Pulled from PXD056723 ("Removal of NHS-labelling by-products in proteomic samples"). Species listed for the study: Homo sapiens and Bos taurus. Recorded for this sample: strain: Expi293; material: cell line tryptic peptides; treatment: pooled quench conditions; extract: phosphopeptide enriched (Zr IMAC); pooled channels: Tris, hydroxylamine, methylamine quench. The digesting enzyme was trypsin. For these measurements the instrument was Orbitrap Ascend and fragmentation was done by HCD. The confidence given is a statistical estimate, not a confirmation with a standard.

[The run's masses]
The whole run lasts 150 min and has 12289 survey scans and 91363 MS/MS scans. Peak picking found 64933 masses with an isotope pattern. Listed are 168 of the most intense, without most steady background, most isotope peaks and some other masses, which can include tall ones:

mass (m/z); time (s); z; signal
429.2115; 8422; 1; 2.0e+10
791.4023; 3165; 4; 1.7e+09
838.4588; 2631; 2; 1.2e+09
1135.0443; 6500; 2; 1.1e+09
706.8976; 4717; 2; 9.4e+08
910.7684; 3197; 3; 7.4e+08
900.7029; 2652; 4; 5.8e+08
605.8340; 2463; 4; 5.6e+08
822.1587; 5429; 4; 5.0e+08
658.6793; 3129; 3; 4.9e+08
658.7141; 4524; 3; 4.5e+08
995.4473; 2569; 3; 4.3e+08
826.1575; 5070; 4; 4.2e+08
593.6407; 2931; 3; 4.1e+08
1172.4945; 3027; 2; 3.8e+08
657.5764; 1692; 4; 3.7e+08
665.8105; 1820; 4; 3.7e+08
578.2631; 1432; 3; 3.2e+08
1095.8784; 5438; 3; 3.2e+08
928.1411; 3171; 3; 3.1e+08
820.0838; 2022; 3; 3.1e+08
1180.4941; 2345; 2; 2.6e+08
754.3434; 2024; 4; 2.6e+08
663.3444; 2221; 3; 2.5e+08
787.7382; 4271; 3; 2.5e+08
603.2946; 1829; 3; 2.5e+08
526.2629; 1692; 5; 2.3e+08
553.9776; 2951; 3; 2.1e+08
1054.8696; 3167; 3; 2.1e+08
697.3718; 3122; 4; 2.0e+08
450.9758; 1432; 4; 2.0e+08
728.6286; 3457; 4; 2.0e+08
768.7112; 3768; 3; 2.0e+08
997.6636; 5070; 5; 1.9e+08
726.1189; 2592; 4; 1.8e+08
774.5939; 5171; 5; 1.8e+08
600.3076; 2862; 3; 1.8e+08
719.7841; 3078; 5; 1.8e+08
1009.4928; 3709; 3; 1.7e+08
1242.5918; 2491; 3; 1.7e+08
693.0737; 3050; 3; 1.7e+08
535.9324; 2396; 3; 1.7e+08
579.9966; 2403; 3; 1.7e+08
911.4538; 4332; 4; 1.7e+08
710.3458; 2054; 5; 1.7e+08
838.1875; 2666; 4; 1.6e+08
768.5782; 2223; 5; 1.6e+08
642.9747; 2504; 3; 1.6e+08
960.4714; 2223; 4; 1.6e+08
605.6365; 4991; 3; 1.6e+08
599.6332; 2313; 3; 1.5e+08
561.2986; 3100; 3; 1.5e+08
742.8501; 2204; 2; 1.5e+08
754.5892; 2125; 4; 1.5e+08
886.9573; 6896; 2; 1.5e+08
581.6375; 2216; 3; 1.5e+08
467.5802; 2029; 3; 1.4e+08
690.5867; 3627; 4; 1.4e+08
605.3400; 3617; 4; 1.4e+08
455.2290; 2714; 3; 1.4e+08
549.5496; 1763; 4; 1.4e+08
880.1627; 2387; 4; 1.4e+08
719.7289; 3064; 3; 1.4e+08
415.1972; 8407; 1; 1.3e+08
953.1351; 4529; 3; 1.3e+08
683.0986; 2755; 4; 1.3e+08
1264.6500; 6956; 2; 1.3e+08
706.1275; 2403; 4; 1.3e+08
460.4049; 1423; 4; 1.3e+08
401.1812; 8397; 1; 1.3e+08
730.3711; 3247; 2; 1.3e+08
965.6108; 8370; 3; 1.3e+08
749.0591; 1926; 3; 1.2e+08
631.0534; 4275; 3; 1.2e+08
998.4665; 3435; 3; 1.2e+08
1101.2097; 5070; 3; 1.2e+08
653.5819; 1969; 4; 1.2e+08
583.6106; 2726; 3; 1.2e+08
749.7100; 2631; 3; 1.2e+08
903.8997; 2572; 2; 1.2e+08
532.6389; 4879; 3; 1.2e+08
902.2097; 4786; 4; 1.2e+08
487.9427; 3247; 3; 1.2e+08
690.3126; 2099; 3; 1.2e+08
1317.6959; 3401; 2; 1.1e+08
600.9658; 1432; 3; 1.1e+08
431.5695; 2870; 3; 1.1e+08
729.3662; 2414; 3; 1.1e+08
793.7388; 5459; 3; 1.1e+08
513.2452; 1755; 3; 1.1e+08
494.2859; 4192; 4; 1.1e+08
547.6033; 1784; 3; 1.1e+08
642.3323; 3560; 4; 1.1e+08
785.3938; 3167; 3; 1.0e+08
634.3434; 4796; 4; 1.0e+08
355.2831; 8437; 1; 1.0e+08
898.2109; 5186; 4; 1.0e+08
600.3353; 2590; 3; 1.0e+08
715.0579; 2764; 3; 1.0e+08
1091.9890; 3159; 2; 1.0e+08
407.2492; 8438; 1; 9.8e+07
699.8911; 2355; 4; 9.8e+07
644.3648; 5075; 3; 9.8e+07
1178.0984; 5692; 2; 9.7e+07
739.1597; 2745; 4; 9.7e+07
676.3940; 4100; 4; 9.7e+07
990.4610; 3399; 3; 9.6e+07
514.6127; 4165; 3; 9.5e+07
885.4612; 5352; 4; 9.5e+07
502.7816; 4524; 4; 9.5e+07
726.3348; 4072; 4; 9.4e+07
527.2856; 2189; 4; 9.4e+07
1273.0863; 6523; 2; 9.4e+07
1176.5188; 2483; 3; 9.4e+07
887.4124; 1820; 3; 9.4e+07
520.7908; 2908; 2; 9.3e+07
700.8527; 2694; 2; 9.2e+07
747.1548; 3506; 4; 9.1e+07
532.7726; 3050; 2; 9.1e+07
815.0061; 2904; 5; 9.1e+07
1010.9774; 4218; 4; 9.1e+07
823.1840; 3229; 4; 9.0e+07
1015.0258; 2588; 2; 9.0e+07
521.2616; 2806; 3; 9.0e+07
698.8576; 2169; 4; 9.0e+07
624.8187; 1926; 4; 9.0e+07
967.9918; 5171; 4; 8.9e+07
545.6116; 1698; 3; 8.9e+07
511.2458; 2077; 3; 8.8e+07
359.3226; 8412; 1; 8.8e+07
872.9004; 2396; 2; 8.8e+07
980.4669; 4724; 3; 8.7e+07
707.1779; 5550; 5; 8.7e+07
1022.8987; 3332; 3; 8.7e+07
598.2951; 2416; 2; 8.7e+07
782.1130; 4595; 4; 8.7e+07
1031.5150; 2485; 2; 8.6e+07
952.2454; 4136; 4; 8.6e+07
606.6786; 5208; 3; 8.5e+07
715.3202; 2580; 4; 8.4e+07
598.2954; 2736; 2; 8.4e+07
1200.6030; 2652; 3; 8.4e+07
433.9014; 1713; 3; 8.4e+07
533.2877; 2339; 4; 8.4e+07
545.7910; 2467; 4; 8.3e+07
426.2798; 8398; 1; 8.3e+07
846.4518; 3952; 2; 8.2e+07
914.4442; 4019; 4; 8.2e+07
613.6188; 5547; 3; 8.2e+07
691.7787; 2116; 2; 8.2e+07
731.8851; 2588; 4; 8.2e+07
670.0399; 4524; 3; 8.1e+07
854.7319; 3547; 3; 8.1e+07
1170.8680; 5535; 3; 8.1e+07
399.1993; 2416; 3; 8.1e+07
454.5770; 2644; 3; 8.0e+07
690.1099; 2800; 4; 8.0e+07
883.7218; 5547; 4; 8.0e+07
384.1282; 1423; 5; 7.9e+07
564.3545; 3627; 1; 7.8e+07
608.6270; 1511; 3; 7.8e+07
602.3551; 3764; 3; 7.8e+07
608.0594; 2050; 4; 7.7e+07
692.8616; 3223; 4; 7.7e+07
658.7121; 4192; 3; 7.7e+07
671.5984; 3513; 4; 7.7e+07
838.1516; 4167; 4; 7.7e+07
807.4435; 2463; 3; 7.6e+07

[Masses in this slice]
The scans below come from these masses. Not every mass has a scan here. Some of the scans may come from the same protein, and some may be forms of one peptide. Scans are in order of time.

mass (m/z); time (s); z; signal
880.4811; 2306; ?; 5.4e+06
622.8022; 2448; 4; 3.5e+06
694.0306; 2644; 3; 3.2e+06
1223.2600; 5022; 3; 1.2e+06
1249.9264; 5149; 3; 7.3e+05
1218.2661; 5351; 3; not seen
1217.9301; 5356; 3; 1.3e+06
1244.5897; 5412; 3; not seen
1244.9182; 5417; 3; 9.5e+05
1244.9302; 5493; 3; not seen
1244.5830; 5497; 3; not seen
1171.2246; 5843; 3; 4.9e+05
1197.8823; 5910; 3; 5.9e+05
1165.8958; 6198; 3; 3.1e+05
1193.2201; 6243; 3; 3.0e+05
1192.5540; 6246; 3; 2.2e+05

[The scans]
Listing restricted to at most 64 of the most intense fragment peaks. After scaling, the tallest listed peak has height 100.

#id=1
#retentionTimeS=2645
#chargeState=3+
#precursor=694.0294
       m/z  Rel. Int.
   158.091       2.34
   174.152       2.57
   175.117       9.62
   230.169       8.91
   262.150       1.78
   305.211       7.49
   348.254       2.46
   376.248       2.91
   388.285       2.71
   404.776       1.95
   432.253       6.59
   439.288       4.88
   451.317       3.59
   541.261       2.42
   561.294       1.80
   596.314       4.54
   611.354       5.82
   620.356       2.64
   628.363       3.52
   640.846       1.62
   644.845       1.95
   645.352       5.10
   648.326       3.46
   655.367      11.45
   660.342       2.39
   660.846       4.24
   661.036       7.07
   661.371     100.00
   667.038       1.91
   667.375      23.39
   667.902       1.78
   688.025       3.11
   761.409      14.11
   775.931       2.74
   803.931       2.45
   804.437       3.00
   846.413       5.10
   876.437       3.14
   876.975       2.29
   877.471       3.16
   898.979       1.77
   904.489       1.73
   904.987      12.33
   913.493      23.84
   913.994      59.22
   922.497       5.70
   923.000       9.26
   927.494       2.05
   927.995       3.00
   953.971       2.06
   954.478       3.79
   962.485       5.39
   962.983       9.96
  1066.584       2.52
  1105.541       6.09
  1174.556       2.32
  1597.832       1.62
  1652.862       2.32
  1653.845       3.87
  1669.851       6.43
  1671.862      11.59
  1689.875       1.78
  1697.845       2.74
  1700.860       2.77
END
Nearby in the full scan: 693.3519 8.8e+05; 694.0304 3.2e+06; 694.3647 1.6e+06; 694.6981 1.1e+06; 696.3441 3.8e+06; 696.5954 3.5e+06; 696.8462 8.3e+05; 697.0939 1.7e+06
Ion assignments:
mz,ion
158.091,y1-NH3
175.117,y1
262.150,y2
305.211,tag ion
348.254,a1
376.248,b1
404.776,b2^2+
432.253,y4
439.288,b3-H3PO4^2+
561.294,y5
611.354,b6-H3PO4^2+
648.326,y6
660.342,b6^2+
661.371,parent-H3PO4^3+
688.025,parent-H2O^3+
761.409,y7
775.931,b9-H3PO4^2+
803.931,y12-H3PO4^2+
804.437,b10-H3PO4^2+
876.437,y8
1105.541,y10
1174.556,y11-H3PO4
Possible sequences:
- [+304.2071]-AK[+304.2071]S[+79.9663]TQDLSEGISR (99%)

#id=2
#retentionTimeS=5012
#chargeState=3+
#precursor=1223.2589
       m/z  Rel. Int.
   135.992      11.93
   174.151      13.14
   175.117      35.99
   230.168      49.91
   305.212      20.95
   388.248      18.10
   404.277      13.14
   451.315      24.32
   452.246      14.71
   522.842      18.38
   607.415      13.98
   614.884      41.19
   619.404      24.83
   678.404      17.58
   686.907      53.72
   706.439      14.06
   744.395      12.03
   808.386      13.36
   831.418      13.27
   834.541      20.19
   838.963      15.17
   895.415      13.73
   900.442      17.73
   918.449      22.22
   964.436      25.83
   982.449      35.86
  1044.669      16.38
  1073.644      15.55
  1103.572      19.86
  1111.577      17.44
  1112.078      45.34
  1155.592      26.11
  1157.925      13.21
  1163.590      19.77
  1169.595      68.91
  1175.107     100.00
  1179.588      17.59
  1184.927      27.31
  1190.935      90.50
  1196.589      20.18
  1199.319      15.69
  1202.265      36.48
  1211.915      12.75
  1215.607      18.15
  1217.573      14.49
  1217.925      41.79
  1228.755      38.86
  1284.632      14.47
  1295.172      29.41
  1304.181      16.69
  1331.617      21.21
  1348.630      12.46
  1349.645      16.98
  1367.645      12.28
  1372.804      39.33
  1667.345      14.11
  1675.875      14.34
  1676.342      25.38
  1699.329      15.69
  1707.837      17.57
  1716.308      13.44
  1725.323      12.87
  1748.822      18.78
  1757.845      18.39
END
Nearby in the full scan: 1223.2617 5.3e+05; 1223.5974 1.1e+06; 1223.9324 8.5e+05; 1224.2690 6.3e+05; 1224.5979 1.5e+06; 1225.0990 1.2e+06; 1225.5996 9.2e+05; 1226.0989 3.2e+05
Ion assignments:
mz,ion
175.117,y1
305.212,tag ion
452.246,b1
522.842,y7^2+
607.415,y2
614.884,y9^2+
678.404,y11-NH3^2+
686.907,y11^2+
808.386,b4
831.418,b5-CH4SO
834.541,y5
895.415,b5
918.449,b6-CH4SO
964.436,b6-H2O
982.449,b6
1044.669,y7
1111.577,y19^2+
1112.078,y19^2+ isotope
1217.573,parent-NH3^3+
1228.755,y9
1348.630,b10-H3PO4
1372.804,y11
Possible sequences:
- [+304.2071]-M[+15.9949]QNNSSPSIS[+79.9663]PNTSFTSDGSPSPLGGIK[+304.2071]R (60%)
- [+304.2071]-M[+15.9949]QNNSSPS[+79.9663]ISPNTSFTSDGSPSPLGGIK[+304.2071]R (25%)
- another sequence or form (15%)

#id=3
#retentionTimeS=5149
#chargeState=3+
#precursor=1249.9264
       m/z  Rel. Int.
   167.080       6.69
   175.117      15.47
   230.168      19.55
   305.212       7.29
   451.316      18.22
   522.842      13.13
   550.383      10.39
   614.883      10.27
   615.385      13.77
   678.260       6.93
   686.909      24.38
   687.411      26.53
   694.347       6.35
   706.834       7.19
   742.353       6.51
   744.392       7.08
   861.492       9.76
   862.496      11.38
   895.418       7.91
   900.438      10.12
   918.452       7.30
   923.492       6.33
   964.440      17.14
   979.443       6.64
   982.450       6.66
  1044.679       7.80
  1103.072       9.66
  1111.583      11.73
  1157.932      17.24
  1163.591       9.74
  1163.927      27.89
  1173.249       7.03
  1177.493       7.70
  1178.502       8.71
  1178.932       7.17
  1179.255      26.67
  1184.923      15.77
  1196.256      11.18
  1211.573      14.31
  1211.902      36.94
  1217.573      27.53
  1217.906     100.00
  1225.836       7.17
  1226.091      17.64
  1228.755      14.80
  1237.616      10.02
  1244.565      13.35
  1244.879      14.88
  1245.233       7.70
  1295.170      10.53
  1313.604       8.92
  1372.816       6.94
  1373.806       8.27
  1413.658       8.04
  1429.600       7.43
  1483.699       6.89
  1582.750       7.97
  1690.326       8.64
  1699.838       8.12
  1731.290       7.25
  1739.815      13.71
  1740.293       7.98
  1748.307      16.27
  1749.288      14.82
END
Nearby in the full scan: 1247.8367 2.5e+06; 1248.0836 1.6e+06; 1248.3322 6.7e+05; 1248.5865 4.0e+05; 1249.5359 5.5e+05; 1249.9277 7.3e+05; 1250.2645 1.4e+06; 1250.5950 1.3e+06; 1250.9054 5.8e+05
Ion assignments:
mz,ion
175.117,y1
305.212,tag ion
522.842,y7^2+
614.883,y9^2+
615.385,y9^2+ isotope
686.909,y11^2+
687.411,y11^2+ isotope
694.347,b3
744.392,b4-CH4SO
895.418,b5
918.452,b6-CH4SO
964.440,b6-H2O
982.450,b6
1044.679,y7
1103.072,y19-NH3^2+
1111.583,y19^2+
1228.755,y9
1372.816,y11
Possible sequences:
- [+304.2071]-M[+15.9949]QNNSSPS[+79.9663]IS[+79.9663]PNTSFTSDGSPSPLGGIK[+304.2071]R (55%)
- [+304.2071]-M[+15.9949]QNNSS[+79.9663]PSIS[+79.9663]PNTSFTSDGSPSPLGGIK[+304.2071]R (20%)
- another sequence or form (25%)

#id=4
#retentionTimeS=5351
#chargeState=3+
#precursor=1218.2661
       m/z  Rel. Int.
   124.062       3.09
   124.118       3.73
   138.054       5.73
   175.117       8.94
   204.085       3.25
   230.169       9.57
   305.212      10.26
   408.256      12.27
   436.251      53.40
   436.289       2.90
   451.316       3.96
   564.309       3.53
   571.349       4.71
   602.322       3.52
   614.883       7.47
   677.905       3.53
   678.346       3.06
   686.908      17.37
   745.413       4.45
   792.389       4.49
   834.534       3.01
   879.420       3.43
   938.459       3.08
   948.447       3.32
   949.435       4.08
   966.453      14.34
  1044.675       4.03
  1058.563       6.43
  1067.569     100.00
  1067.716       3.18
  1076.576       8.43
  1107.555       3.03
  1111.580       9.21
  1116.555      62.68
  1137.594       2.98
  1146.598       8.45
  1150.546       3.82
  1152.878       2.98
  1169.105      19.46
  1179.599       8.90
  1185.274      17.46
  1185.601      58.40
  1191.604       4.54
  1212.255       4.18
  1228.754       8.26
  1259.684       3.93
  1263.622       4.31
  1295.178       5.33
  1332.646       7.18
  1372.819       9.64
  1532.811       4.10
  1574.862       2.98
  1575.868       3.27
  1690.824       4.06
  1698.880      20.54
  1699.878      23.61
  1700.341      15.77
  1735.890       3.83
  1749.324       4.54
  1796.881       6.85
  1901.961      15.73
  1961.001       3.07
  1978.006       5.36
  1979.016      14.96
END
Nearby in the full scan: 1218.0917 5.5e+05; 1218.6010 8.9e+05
Ion assignments:
mz,ion
175.117,y1
305.212,tag ion
408.256,a1
436.251,b1
564.309,b2
614.883,y9^2+
677.905,y11-H2O^2+
678.346,b3
686.908,y11^2+
792.389,b4
834.534,y5
879.420,b5
938.459,a6
948.447,b6-H2O
949.435,b6-NH3
966.453,b6
1044.675,y7
1111.580,y19^2+
1150.546,b8
1185.274,parent-H3PO4^3+
1185.601,parent-H3PO4^3+ isotope
1212.255,parent-NH3^3+
1228.754,y9
1263.622,b9
1332.646,b10-H3PO4
1372.819,y11
1574.862,y13
1575.868,y13 isotope
Possible sequences:
- [+304.2071]-MQNNSSPSIS[+79.9663]PNTSFTSDGSPSPLGGIK[+304.2071]R selected as M+1 (95%)

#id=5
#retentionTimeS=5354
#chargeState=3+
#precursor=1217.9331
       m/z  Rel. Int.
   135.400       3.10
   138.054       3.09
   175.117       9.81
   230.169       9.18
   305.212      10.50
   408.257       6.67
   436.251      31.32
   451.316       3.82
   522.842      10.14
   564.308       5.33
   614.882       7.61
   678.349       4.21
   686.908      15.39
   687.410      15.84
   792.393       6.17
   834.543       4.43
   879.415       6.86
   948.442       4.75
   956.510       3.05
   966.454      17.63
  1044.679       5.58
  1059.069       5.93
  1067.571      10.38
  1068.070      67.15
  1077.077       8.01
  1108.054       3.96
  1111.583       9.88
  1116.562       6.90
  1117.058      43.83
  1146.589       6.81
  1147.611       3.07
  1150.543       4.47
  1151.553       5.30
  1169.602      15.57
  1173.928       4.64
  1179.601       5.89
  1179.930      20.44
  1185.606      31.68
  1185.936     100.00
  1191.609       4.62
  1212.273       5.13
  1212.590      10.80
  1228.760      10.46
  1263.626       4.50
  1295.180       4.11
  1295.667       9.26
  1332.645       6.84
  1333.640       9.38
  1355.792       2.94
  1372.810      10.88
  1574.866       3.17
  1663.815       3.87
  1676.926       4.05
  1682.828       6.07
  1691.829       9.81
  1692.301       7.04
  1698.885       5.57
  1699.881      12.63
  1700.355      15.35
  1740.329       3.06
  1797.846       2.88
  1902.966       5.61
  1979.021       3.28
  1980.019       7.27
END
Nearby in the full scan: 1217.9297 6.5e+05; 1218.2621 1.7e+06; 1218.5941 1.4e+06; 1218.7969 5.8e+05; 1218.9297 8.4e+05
Ion assignments:
mz,ion
175.117,y1
305.212,tag ion
408.257,a1
436.251,b1
522.842,y7^2+
564.308,b2
614.882,y9^2+
678.349,b3
686.908,y11^2+
687.410,y11^2+ isotope
792.393,b4
834.543,y5
879.415,b5
948.442,b6-H2O
966.454,b6
1044.679,y7
1111.583,y19^2+
1150.543,b8
1151.553,b8 isotope
1228.760,y9
1263.626,b9
1332.645,b10-H3PO4
1333.640,b10-H3PO4 isotope
1355.792,y11-NH3
1372.810,y11
1574.866,y13
Possible sequences:
- [+304.2071]-MQNNSSPSIS[+79.9663]PNTSFTSDGSPSPLGGIK[+304.2071]R (85%)
- [+304.2071]-MQNNSSPSISPNTS[+79.9663]FTSDGSPSPLGGIK[+304.2071]R (5%)

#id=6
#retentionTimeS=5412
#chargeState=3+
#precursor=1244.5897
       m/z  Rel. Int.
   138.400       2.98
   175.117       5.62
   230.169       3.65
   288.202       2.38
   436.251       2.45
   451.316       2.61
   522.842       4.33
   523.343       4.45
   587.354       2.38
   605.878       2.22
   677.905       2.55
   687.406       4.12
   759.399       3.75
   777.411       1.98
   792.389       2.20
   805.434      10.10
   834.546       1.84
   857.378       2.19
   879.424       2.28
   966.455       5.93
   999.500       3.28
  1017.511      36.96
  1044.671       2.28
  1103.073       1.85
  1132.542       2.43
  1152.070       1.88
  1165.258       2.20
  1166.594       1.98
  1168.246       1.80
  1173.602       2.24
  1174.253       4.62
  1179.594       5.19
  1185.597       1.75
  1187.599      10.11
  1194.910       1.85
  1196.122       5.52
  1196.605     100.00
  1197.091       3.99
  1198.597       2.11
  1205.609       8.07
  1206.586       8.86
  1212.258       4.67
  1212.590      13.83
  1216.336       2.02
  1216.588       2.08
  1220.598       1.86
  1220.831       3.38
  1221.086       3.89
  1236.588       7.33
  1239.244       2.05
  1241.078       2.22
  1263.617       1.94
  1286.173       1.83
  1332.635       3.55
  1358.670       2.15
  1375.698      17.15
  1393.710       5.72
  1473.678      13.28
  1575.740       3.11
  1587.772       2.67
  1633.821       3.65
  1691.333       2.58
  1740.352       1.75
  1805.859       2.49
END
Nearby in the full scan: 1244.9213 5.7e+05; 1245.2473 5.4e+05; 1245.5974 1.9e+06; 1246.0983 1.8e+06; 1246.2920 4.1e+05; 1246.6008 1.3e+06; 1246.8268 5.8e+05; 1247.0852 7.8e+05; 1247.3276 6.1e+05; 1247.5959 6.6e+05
Ion assignments:
mz,ion
175.117,y1
436.251,b1
522.842,y7^2+
523.343,y7^2+ isotope
605.878,y9-H3PO4^2+
677.905,y11-H3PO4^2+
792.389,b4
834.546,y5
879.424,b5
966.455,b6
1044.671,y7
1263.617,b9
1332.635,b10-H3PO4
Possible sequences:
- [+304.2071]-MQNNSSPSIS[+79.9663]PNTSFTSDGSPS[+79.9663]PLGGIK[+304.2071]R (45%)
- [+304.2071]-MQNNSSPSISPNTSFTS[+79.9663]DGSPS[+79.9663]PLGGIK[+304.2071]R (10%)
- [+304.2071]-MQNNSSPSISPNTS[+79.9663]FTSDGSPS[+79.9663]PLGGIK[+304.2071]R (10%)
- [+304.2071]-MQNNSSPSIS[+79.9663]PNTSFTSDGS[+79.9663]PSPLGGIK[+304.2071]R (5%)
- another sequence or form (30%)

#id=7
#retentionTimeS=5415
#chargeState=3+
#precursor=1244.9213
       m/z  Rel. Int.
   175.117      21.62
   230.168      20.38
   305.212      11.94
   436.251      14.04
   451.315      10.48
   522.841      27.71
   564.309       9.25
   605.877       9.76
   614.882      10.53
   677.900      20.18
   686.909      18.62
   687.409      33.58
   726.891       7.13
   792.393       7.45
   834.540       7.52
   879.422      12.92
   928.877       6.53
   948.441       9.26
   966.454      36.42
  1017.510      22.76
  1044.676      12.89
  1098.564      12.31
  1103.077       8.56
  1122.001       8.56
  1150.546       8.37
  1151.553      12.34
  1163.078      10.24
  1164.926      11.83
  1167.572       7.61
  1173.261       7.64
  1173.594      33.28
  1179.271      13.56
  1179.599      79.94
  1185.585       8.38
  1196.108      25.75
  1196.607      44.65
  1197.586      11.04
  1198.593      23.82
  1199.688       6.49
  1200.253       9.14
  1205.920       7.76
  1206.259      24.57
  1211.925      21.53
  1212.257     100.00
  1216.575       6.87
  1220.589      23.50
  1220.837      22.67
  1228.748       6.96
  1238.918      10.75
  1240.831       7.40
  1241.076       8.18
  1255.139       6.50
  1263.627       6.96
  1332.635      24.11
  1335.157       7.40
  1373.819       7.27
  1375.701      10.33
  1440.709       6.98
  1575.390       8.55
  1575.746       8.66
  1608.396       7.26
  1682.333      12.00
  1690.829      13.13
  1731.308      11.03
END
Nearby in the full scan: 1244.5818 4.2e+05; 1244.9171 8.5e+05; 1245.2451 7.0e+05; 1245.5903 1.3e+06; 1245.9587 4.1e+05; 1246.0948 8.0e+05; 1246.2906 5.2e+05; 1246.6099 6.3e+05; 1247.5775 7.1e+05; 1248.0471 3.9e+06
Ion assignments:
mz,ion
175.117,y1
305.212,tag ion
436.251,b1
522.841,y7^2+
564.309,b2
605.877,y9-H2O^2+
614.882,y9^2+
677.900,y11-H3PO4^2+
726.891,y11^2+
792.393,b4
834.540,y5
879.422,b5
948.441,b6-H2O
966.454,b6
1044.676,y7
1150.546,b8
1151.553,y19^2+
1211.925,parent-H3PO4^3+
1212.257,parent-H3PO4^3+ isotope
1228.748,y9
1263.627,b9
1332.635,b10-H3PO4
Possible sequences:
- [+304.2071]-MQNNSSPSIS[+79.9663]PNTSFTSDGS[+79.9663]PSPLGGIK[+304.2071]R selected as M+1 (75%)
- another sequence or form (25%)

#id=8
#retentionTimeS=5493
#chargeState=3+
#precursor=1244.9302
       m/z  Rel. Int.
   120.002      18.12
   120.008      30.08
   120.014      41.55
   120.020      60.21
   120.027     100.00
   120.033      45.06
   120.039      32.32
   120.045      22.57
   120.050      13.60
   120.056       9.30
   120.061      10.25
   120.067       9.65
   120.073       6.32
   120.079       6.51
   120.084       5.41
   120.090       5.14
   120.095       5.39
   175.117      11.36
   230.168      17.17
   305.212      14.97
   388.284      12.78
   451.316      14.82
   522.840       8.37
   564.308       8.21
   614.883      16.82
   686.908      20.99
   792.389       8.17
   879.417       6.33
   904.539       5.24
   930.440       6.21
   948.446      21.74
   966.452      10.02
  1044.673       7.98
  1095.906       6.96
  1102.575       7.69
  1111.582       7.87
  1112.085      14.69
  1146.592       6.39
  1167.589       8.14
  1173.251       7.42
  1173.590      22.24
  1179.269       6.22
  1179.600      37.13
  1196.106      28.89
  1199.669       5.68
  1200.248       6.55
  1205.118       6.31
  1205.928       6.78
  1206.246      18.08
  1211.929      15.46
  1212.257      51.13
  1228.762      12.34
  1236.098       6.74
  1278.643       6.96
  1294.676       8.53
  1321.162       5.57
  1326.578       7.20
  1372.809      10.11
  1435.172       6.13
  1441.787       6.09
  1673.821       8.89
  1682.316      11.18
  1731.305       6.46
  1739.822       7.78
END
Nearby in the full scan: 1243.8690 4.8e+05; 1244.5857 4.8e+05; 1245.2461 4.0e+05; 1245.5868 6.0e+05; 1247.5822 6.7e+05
Ion assignments:
mz,ion
120.079,imm. F
175.117,y1
305.212,tag ion
522.840,y7^2+
564.308,b2
614.883,y9^2+
686.908,y11^2+
792.389,b4
879.417,b5
948.446,b6-H3PO4
1044.673,y7
1102.575,y19-H2O^2+
1111.582,y19^2+
1112.085,y19^2+ isotope
1211.929,parent-H3PO4^3+
1212.257,parent-H3PO4^3+ isotope
1228.762,y9
1294.676,y23-H3PO4^2+
1372.809,y11
Possible sequences:
- [+304.2071]-MQNNSS[+79.9663]PSIS[+79.9663]PNTSFTSDGSPSPLGGIK[+304.2071]R selected as M+1 (35%)
- [+304.2071]-MQNNSSPS[+79.9663]IS[+79.9663]PNTSFTSDGSPSPLGGIK[+304.2071]R selected as M+1 (15%)
- [+304.2071]-MQNNSS[+79.9663]PS[+79.9663]ISPNTSFTSDGSPSPLGGIK[+304.2071]R selected as M+1 (10%)
- [+304.2071]-MQNNSS[+79.9663]PSISPNTS[+79.9663]FTSDGSPSPLGGIK[+304.2071]R selected as M+1 (5%)
- another sequence or form (35%)

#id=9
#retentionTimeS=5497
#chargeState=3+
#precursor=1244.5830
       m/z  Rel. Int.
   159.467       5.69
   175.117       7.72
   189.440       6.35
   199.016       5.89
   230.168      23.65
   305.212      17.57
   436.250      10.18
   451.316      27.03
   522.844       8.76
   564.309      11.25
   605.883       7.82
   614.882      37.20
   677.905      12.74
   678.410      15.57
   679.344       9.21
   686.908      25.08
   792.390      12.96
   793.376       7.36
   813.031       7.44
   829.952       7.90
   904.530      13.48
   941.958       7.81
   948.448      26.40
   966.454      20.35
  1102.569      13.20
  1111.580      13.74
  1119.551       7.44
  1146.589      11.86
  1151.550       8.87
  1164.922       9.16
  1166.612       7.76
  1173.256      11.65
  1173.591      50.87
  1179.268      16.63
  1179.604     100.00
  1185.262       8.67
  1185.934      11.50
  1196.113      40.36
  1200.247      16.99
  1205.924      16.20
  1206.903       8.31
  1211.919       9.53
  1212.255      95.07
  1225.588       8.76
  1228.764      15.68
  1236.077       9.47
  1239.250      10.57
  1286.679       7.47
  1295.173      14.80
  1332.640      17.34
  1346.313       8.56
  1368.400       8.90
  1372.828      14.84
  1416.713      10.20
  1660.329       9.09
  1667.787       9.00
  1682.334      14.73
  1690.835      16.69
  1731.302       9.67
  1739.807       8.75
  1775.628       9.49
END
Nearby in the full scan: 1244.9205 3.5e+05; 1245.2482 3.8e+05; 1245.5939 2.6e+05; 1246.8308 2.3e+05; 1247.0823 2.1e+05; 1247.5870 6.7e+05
Ion assignments:
mz,ion
175.117,y1
305.212,tag ion
436.250,b1
522.844,y7^2+
564.309,b2
605.883,y9-H2O^2+
614.882,y9^2+
677.905,y11-H2O^2+
678.410,y11-H2O^2+ isotope
686.908,y11^2+
792.390,b4
829.952,y14-NH3^2+
948.448,b6-H2O
966.454,b6
1102.569,y19-H3PO4^2+
1211.919,parent-H3PO4^3+
1228.764,y9
1332.640,b10-H3PO4
Possible sequences:
- [+304.2071]-MQNNSSPSIS[+79.9663]PNTS[+79.9663]FTSDGSPSPLGGIK[+304.2071]R (20%)
- [+304.2071]-MQNNSSPSIS[+79.9663]PNTSFTSDGS[+79.9663]PSPLGGIK[+304.2071]R (15%)
- [+304.2071]-MQNNSSPSIS[+79.9663]PNTSFTS[+79.9663]DGSPSPLGGIK[+304.2071]R (10%)
- [+304.2071]-MQNNSSPSIS[+79.9663]PNT[+79.9663]SFTSDGSPSPLGGIK[+304.2071]R (5%)
- another sequence or form (50%)

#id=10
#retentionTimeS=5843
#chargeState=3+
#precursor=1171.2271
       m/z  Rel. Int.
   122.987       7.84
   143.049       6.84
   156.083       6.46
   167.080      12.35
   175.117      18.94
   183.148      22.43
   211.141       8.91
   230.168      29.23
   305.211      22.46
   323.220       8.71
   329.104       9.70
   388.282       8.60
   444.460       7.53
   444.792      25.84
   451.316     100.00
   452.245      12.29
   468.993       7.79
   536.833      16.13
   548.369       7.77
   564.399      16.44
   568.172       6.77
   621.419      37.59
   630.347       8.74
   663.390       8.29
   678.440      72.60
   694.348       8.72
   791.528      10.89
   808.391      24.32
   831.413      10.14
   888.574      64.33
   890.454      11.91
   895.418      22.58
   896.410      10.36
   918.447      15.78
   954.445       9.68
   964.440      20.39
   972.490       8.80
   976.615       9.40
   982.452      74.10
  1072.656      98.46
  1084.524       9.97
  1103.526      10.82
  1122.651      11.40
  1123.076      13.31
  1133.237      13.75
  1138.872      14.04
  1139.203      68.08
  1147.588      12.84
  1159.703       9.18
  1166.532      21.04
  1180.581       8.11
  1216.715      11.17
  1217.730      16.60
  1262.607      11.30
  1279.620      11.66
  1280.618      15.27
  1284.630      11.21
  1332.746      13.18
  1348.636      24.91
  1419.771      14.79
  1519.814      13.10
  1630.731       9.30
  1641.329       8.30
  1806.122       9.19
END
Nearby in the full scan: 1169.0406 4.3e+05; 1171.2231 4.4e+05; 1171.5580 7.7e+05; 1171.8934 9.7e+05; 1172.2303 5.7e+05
Ion assignments:
mz,ion
183.148,internal-PL-CO
211.141,internal-PL
305.211,tag ion
444.792,y6^2+
451.316,y1
452.245,b1
536.833,y8^2+
564.399,y2
621.419,y3
630.347,b3-CH4SO
678.440,y4
694.348,b3
791.528,y5
808.391,b4
888.574,y6
895.418,b5
918.447,b6-CH4SO
964.440,b6-H2O
982.452,b6
1072.656,y8
1166.532,b8
1216.715,y10
1279.620,b9
1280.618,b9 isotope
1348.636,b10-H3PO4
1519.814,y13
Possible sequences:
- [+304.2071]-M[+15.9949]QNNSSPSIS[+79.9663]PNTSFTSDGSPSPLGGIK[+304.2071] (90%)
- [+304.2071]-M[+15.9949]QNNSSPSISPNTS[+79.9663]FTSDGSPSPLGGIK[+304.2071] (5%)

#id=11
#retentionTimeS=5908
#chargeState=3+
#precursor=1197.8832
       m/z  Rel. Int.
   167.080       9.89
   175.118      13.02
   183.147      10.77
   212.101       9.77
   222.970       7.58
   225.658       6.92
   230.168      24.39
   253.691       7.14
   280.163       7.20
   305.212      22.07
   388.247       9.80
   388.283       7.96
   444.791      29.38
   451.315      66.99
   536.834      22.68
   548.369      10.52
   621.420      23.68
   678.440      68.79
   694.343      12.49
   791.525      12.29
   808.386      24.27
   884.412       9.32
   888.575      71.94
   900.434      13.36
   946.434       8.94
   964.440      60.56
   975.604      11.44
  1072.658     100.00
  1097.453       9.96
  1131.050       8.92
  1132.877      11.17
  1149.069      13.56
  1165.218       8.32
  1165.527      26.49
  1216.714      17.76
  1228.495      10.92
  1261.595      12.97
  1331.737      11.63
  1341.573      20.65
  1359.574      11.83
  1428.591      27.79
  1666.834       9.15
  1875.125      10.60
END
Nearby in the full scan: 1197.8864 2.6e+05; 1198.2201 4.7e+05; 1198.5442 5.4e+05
Ion assignments:
mz,ion
212.101,internal-PN
305.212,tag ion
444.791,y6^2+
451.315,y1
536.834,y8^2+
621.420,y3
678.440,y4
694.343,b3
791.525,y5
808.386,b4
888.575,y6
964.440,b6-H3PO4
975.604,y7
1072.658,y8
1165.218,parent-H3PO4^3+
1216.714,y10
1228.495,b8-H2O
1261.595,b9-H3PO4
1331.737,y11
1341.573,b9-H2O
1359.574,b9
1428.591,b10-H3PO4
Possible sequences:
- [+304.2071]-M[+15.9949]QNNSS[+79.9663]PSIS[+79.9663]PNTSFTSDGSPSPLGGIK[+304.2071] (45%)
- [+304.2071]-M[+15.9949]QNNS[+79.9663]SPSIS[+79.9663]PNTSFTSDGSPSPLGGIK[+304.2071] (15%)
- [+304.2071]-M[+15.9949]QNNSS[+79.9663]PS[+79.9663]ISPNTSFTSDGSPSPLGGIK[+304.2071] (10%)
- [+304.2071]-M[+15.9949]QNNSS[+79.9663]PSISPNTS[+79.9663]FTSDGSPSPLGGIK[+304.2071] (5%)
- another sequence or form (25%)

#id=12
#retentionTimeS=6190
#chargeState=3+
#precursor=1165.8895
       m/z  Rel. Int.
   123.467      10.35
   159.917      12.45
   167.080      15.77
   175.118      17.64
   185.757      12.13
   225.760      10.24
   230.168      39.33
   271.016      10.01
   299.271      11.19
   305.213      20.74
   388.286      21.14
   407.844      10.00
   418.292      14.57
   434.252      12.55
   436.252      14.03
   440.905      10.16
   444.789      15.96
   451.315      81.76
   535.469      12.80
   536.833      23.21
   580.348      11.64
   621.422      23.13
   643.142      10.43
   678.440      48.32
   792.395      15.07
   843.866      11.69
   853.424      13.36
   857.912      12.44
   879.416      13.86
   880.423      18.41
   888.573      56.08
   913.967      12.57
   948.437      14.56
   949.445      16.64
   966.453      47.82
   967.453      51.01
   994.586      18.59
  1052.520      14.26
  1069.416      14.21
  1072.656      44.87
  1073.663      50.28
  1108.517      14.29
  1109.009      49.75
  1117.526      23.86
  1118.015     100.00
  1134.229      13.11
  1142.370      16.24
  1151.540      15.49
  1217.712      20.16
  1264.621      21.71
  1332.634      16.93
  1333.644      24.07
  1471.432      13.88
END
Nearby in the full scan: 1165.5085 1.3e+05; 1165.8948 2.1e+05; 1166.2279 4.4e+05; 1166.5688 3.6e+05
Ion assignments:
mz,ion
305.213,tag ion
436.252,b1
444.789,y6^2+
451.315,y1
536.833,y8^2+
580.348,y9^2+
621.422,y3
678.440,y4
792.395,b4
879.416,b5
888.573,y6
948.437,b6-H2O
949.445,b6-H2O isotope
966.453,b6
967.453,b6 isotope
1072.656,y8
1073.663,y8 isotope
1108.517,y19-NH3^2+
1332.634,b10-H3PO4
1333.644,b10-H3PO4 isotope
Possible sequences:
- [+304.2071]-MQNNSSPSIS[+79.9663]PNTSFTSDGSPSPLGGIK[+304.2071] (45%)
- [+304.2071]-MQNNSSPS[+79.9663]ISPNTSFTSDGSPSPLGGIK[+304.2071] (15%)
- [+304.2071]-MQNNSSPSISPNTSFTSDGS[+79.9663]PSPLGGIK[+304.2071] (10%)
- [+304.2071]-MQNNSSPSISPNTSFTS[+79.9663]DGSPSPLGGIK[+304.2071] (5%)
- another sequence or form (25%)

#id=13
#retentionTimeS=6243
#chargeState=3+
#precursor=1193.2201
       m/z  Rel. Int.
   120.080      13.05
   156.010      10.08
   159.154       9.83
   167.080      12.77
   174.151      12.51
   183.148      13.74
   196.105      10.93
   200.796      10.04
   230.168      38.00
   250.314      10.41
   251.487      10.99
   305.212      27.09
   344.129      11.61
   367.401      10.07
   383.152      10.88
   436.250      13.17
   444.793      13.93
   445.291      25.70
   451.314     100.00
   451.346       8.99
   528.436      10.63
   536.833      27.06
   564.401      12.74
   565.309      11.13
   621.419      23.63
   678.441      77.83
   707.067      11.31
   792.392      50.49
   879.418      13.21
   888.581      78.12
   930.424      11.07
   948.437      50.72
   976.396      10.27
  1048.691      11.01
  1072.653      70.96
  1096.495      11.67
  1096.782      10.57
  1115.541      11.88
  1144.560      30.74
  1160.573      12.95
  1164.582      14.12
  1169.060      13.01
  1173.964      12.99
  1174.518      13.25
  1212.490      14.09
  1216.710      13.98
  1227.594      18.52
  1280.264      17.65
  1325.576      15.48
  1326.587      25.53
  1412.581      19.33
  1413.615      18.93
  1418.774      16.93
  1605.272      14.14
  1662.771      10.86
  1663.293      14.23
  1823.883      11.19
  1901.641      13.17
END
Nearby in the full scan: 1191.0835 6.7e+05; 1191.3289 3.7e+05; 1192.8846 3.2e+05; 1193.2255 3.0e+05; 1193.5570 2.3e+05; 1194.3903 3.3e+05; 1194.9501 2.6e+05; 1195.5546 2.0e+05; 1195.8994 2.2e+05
Ion assignments:
mz,ion
120.080,imm. F
305.212,tag ion
436.250,b1
444.793,y6^2+
445.291,y6^2+ isotope
451.314,y1
536.833,y8^2+
564.401,y2
621.419,y3
678.441,y4
792.392,b4
879.418,b5
888.581,y6
948.437,b6-H3PO4
1072.653,y8
1212.490,b8-H3PO4
1216.710,y10
1325.576,b9-H3PO4
1326.587,b9-H3PO4 isotope
1412.581,b10-H3PO4
1418.774,y12
Possible sequences:
- [+304.2071]-MQNNSS[+79.9663]PS[+79.9663]ISPNTSFTSDGSPSPLGGIK[+304.2071] selected as M+2 (55%)
- [+304.2071]-MQNNSS[+79.9663]PSIS[+79.9663]PNTSFTSDGSPSPLGGIK[+304.2071] selected as M+2 (25%)
- [+304.2071]-MQNNSS[+79.9663]PSISPNTS[+79.9663]FTSDGSPSPLGGIK[+304.2071] selected as M+2 (5%)
- another sequence or form (15%)

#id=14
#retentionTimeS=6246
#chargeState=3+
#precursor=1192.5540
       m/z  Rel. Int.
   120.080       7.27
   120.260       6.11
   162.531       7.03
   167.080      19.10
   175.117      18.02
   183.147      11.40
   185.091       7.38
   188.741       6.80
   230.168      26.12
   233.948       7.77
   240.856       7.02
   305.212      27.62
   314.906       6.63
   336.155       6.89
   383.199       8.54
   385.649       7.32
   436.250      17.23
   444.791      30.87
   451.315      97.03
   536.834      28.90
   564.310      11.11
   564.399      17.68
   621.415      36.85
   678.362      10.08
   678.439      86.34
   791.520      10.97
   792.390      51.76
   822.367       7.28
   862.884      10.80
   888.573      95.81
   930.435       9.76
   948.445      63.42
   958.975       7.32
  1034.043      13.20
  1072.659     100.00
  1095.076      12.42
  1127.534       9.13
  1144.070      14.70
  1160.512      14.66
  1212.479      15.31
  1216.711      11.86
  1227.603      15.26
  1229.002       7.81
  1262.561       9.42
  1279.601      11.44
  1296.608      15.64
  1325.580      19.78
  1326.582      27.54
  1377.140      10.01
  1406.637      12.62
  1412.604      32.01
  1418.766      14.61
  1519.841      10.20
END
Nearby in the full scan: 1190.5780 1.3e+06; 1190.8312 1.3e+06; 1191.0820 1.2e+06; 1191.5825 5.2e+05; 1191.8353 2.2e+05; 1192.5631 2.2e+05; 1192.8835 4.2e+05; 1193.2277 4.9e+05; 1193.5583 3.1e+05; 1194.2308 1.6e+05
Compared with scan 10, this peptide measures about 63.98 Da heavier. Recurring here: that scan's y3, y4, y5, y6, y6^2+, y8, y8^2+ and y10.
Ion assignments:
mz,ion
120.080,imm. F
167.080,internal-SP-H2O
185.091,internal-SP
305.212,tag ion
436.250,b1
444.791,y6^2+
451.315,y1
536.834,y8^2+
564.310,b2
564.399,y2
621.415,y3
678.439,y4
791.520,y5
792.390,b4
888.573,y6
948.445,b6-H3PO4
1072.659,y8
1212.479,b8-H3PO4
1216.711,y10
1325.580,b9-H3PO4
1326.582,b9-H3PO4 isotope
1412.604,b10-H3PO4
1418.766,y12
Possible sequences:
- [+304.2071]-MQNNSS[+79.9663]PS[+79.9663]ISPNTSFTSDGSPSPLGGIK[+304.2071] (50%)
- [+304.2071]-MQNNSS[+79.9663]PSIS[+79.9663]PNTSFTSDGSPSPLGGIK[+304.2071] (25%)
- [+304.2071]-MQNNS[+79.9663]SPS[+79.9663]ISPNTSFTSDGSPSPLGGIK[+304.2071] (10%)
- [+304.2071]-MQNNS[+79.9663]SPSIS[+79.9663]PNTSFTSDGSPSPLGGIK[+304.2071] (5%)

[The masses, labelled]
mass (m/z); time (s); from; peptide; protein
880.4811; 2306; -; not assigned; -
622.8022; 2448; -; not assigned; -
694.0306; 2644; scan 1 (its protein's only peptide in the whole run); [+304.2071]-AK[+304.2071]S[+79.9663]TQDLSEGISR; AKAP5 (rests on one peptide)
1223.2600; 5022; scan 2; [+304.2071]-M[+15.9949]QNNSSPSIS[+79.9663]PNTSFTSDGSPSPLGGIK[+304.2071]R (site uncertain); XRN2
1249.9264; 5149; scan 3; [+304.2071]-M[+15.9949]QNNSSPS[+79.9663]IS[+79.9663]PNTSFTSDGSPSPLGGIK[+304.2071]R (uncertain); XRN2, if the peptide is right
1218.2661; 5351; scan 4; [+304.2071]-MQNNSSPSIS[+79.9663]PNTSFTSDGSPSPLGGIK[+304.2071]R selected as M+1; XRN2
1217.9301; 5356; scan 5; [+304.2071]-MQNNSSPSIS[+79.9663]PNTSFTSDGSPSPLGGIK[+304.2071]R (site uncertain); XRN2
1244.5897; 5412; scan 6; [+304.2071]-MQNNSSPSIS[+79.9663]PNTSFTSDGSPS[+79.9663]PLGGIK[+304.2071]R (only a guess); XRN2, if the peptide is right
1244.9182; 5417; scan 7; [+304.2071]-MQNNSSPSIS[+79.9663]PNTSFTSDGS[+79.9663]PSPLGGIK[+304.2071]R selected as M+1 (uncertain); XRN2, if the peptide is right
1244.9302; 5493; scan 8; [+304.2071]-MQNNSS[+79.9663]PSIS[+79.9663]PNTSFTSDGSPSPLGGIK[+304.2071]R selected as M+1 (only a guess); XRN2, if the peptide is right
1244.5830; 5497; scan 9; [+304.2071]-MQNNSSPSIS[+79.9663]PNTS[+79.9663]FTSDGSPSPLGGIK[+304.2071]R (only a guess); XRN2, if the peptide is right
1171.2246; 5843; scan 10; [+304.2071]-M[+15.9949]QNNSSPSIS[+79.9663]PNTSFTSDGSPSPLGGIK[+304.2071] (site uncertain); XRN2
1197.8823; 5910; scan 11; [+304.2071]-M[+15.9949]QNNSS[+79.9663]PSIS[+79.9663]PNTSFTSDGSPSPLGGIK[+304.2071] (only a guess); XRN2, if the peptide is right
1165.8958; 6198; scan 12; [+304.2071]-MQNNSSPSIS[+79.9663]PNTSFTSDGSPSPLGGIK[+304.2071] (only a guess); XRN2, if the peptide is right
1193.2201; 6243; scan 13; [+304.2071]-MQNNSS[+79.9663]PS[+79.9663]ISPNTSFTSDGSPSPLGGIK[+304.2071] selected as M+2 (site uncertain); XRN2
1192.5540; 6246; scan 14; [+304.2071]-MQNNSS[+79.9663]PS[+79.9663]ISPNTSFTSDGSPSPLGGIK[+304.2071] (site uncertain); XRN2

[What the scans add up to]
- Scans 2, 4, 5, 10, 13 and 14: 2 peptides of 5'-3' exoribonuclease 2 (XRN2, Q9H0D6). These scans cover residues 466-494 of its 950 residues. Scans 3, 6, 7, 8, 9, 11 and 12 may belong here too.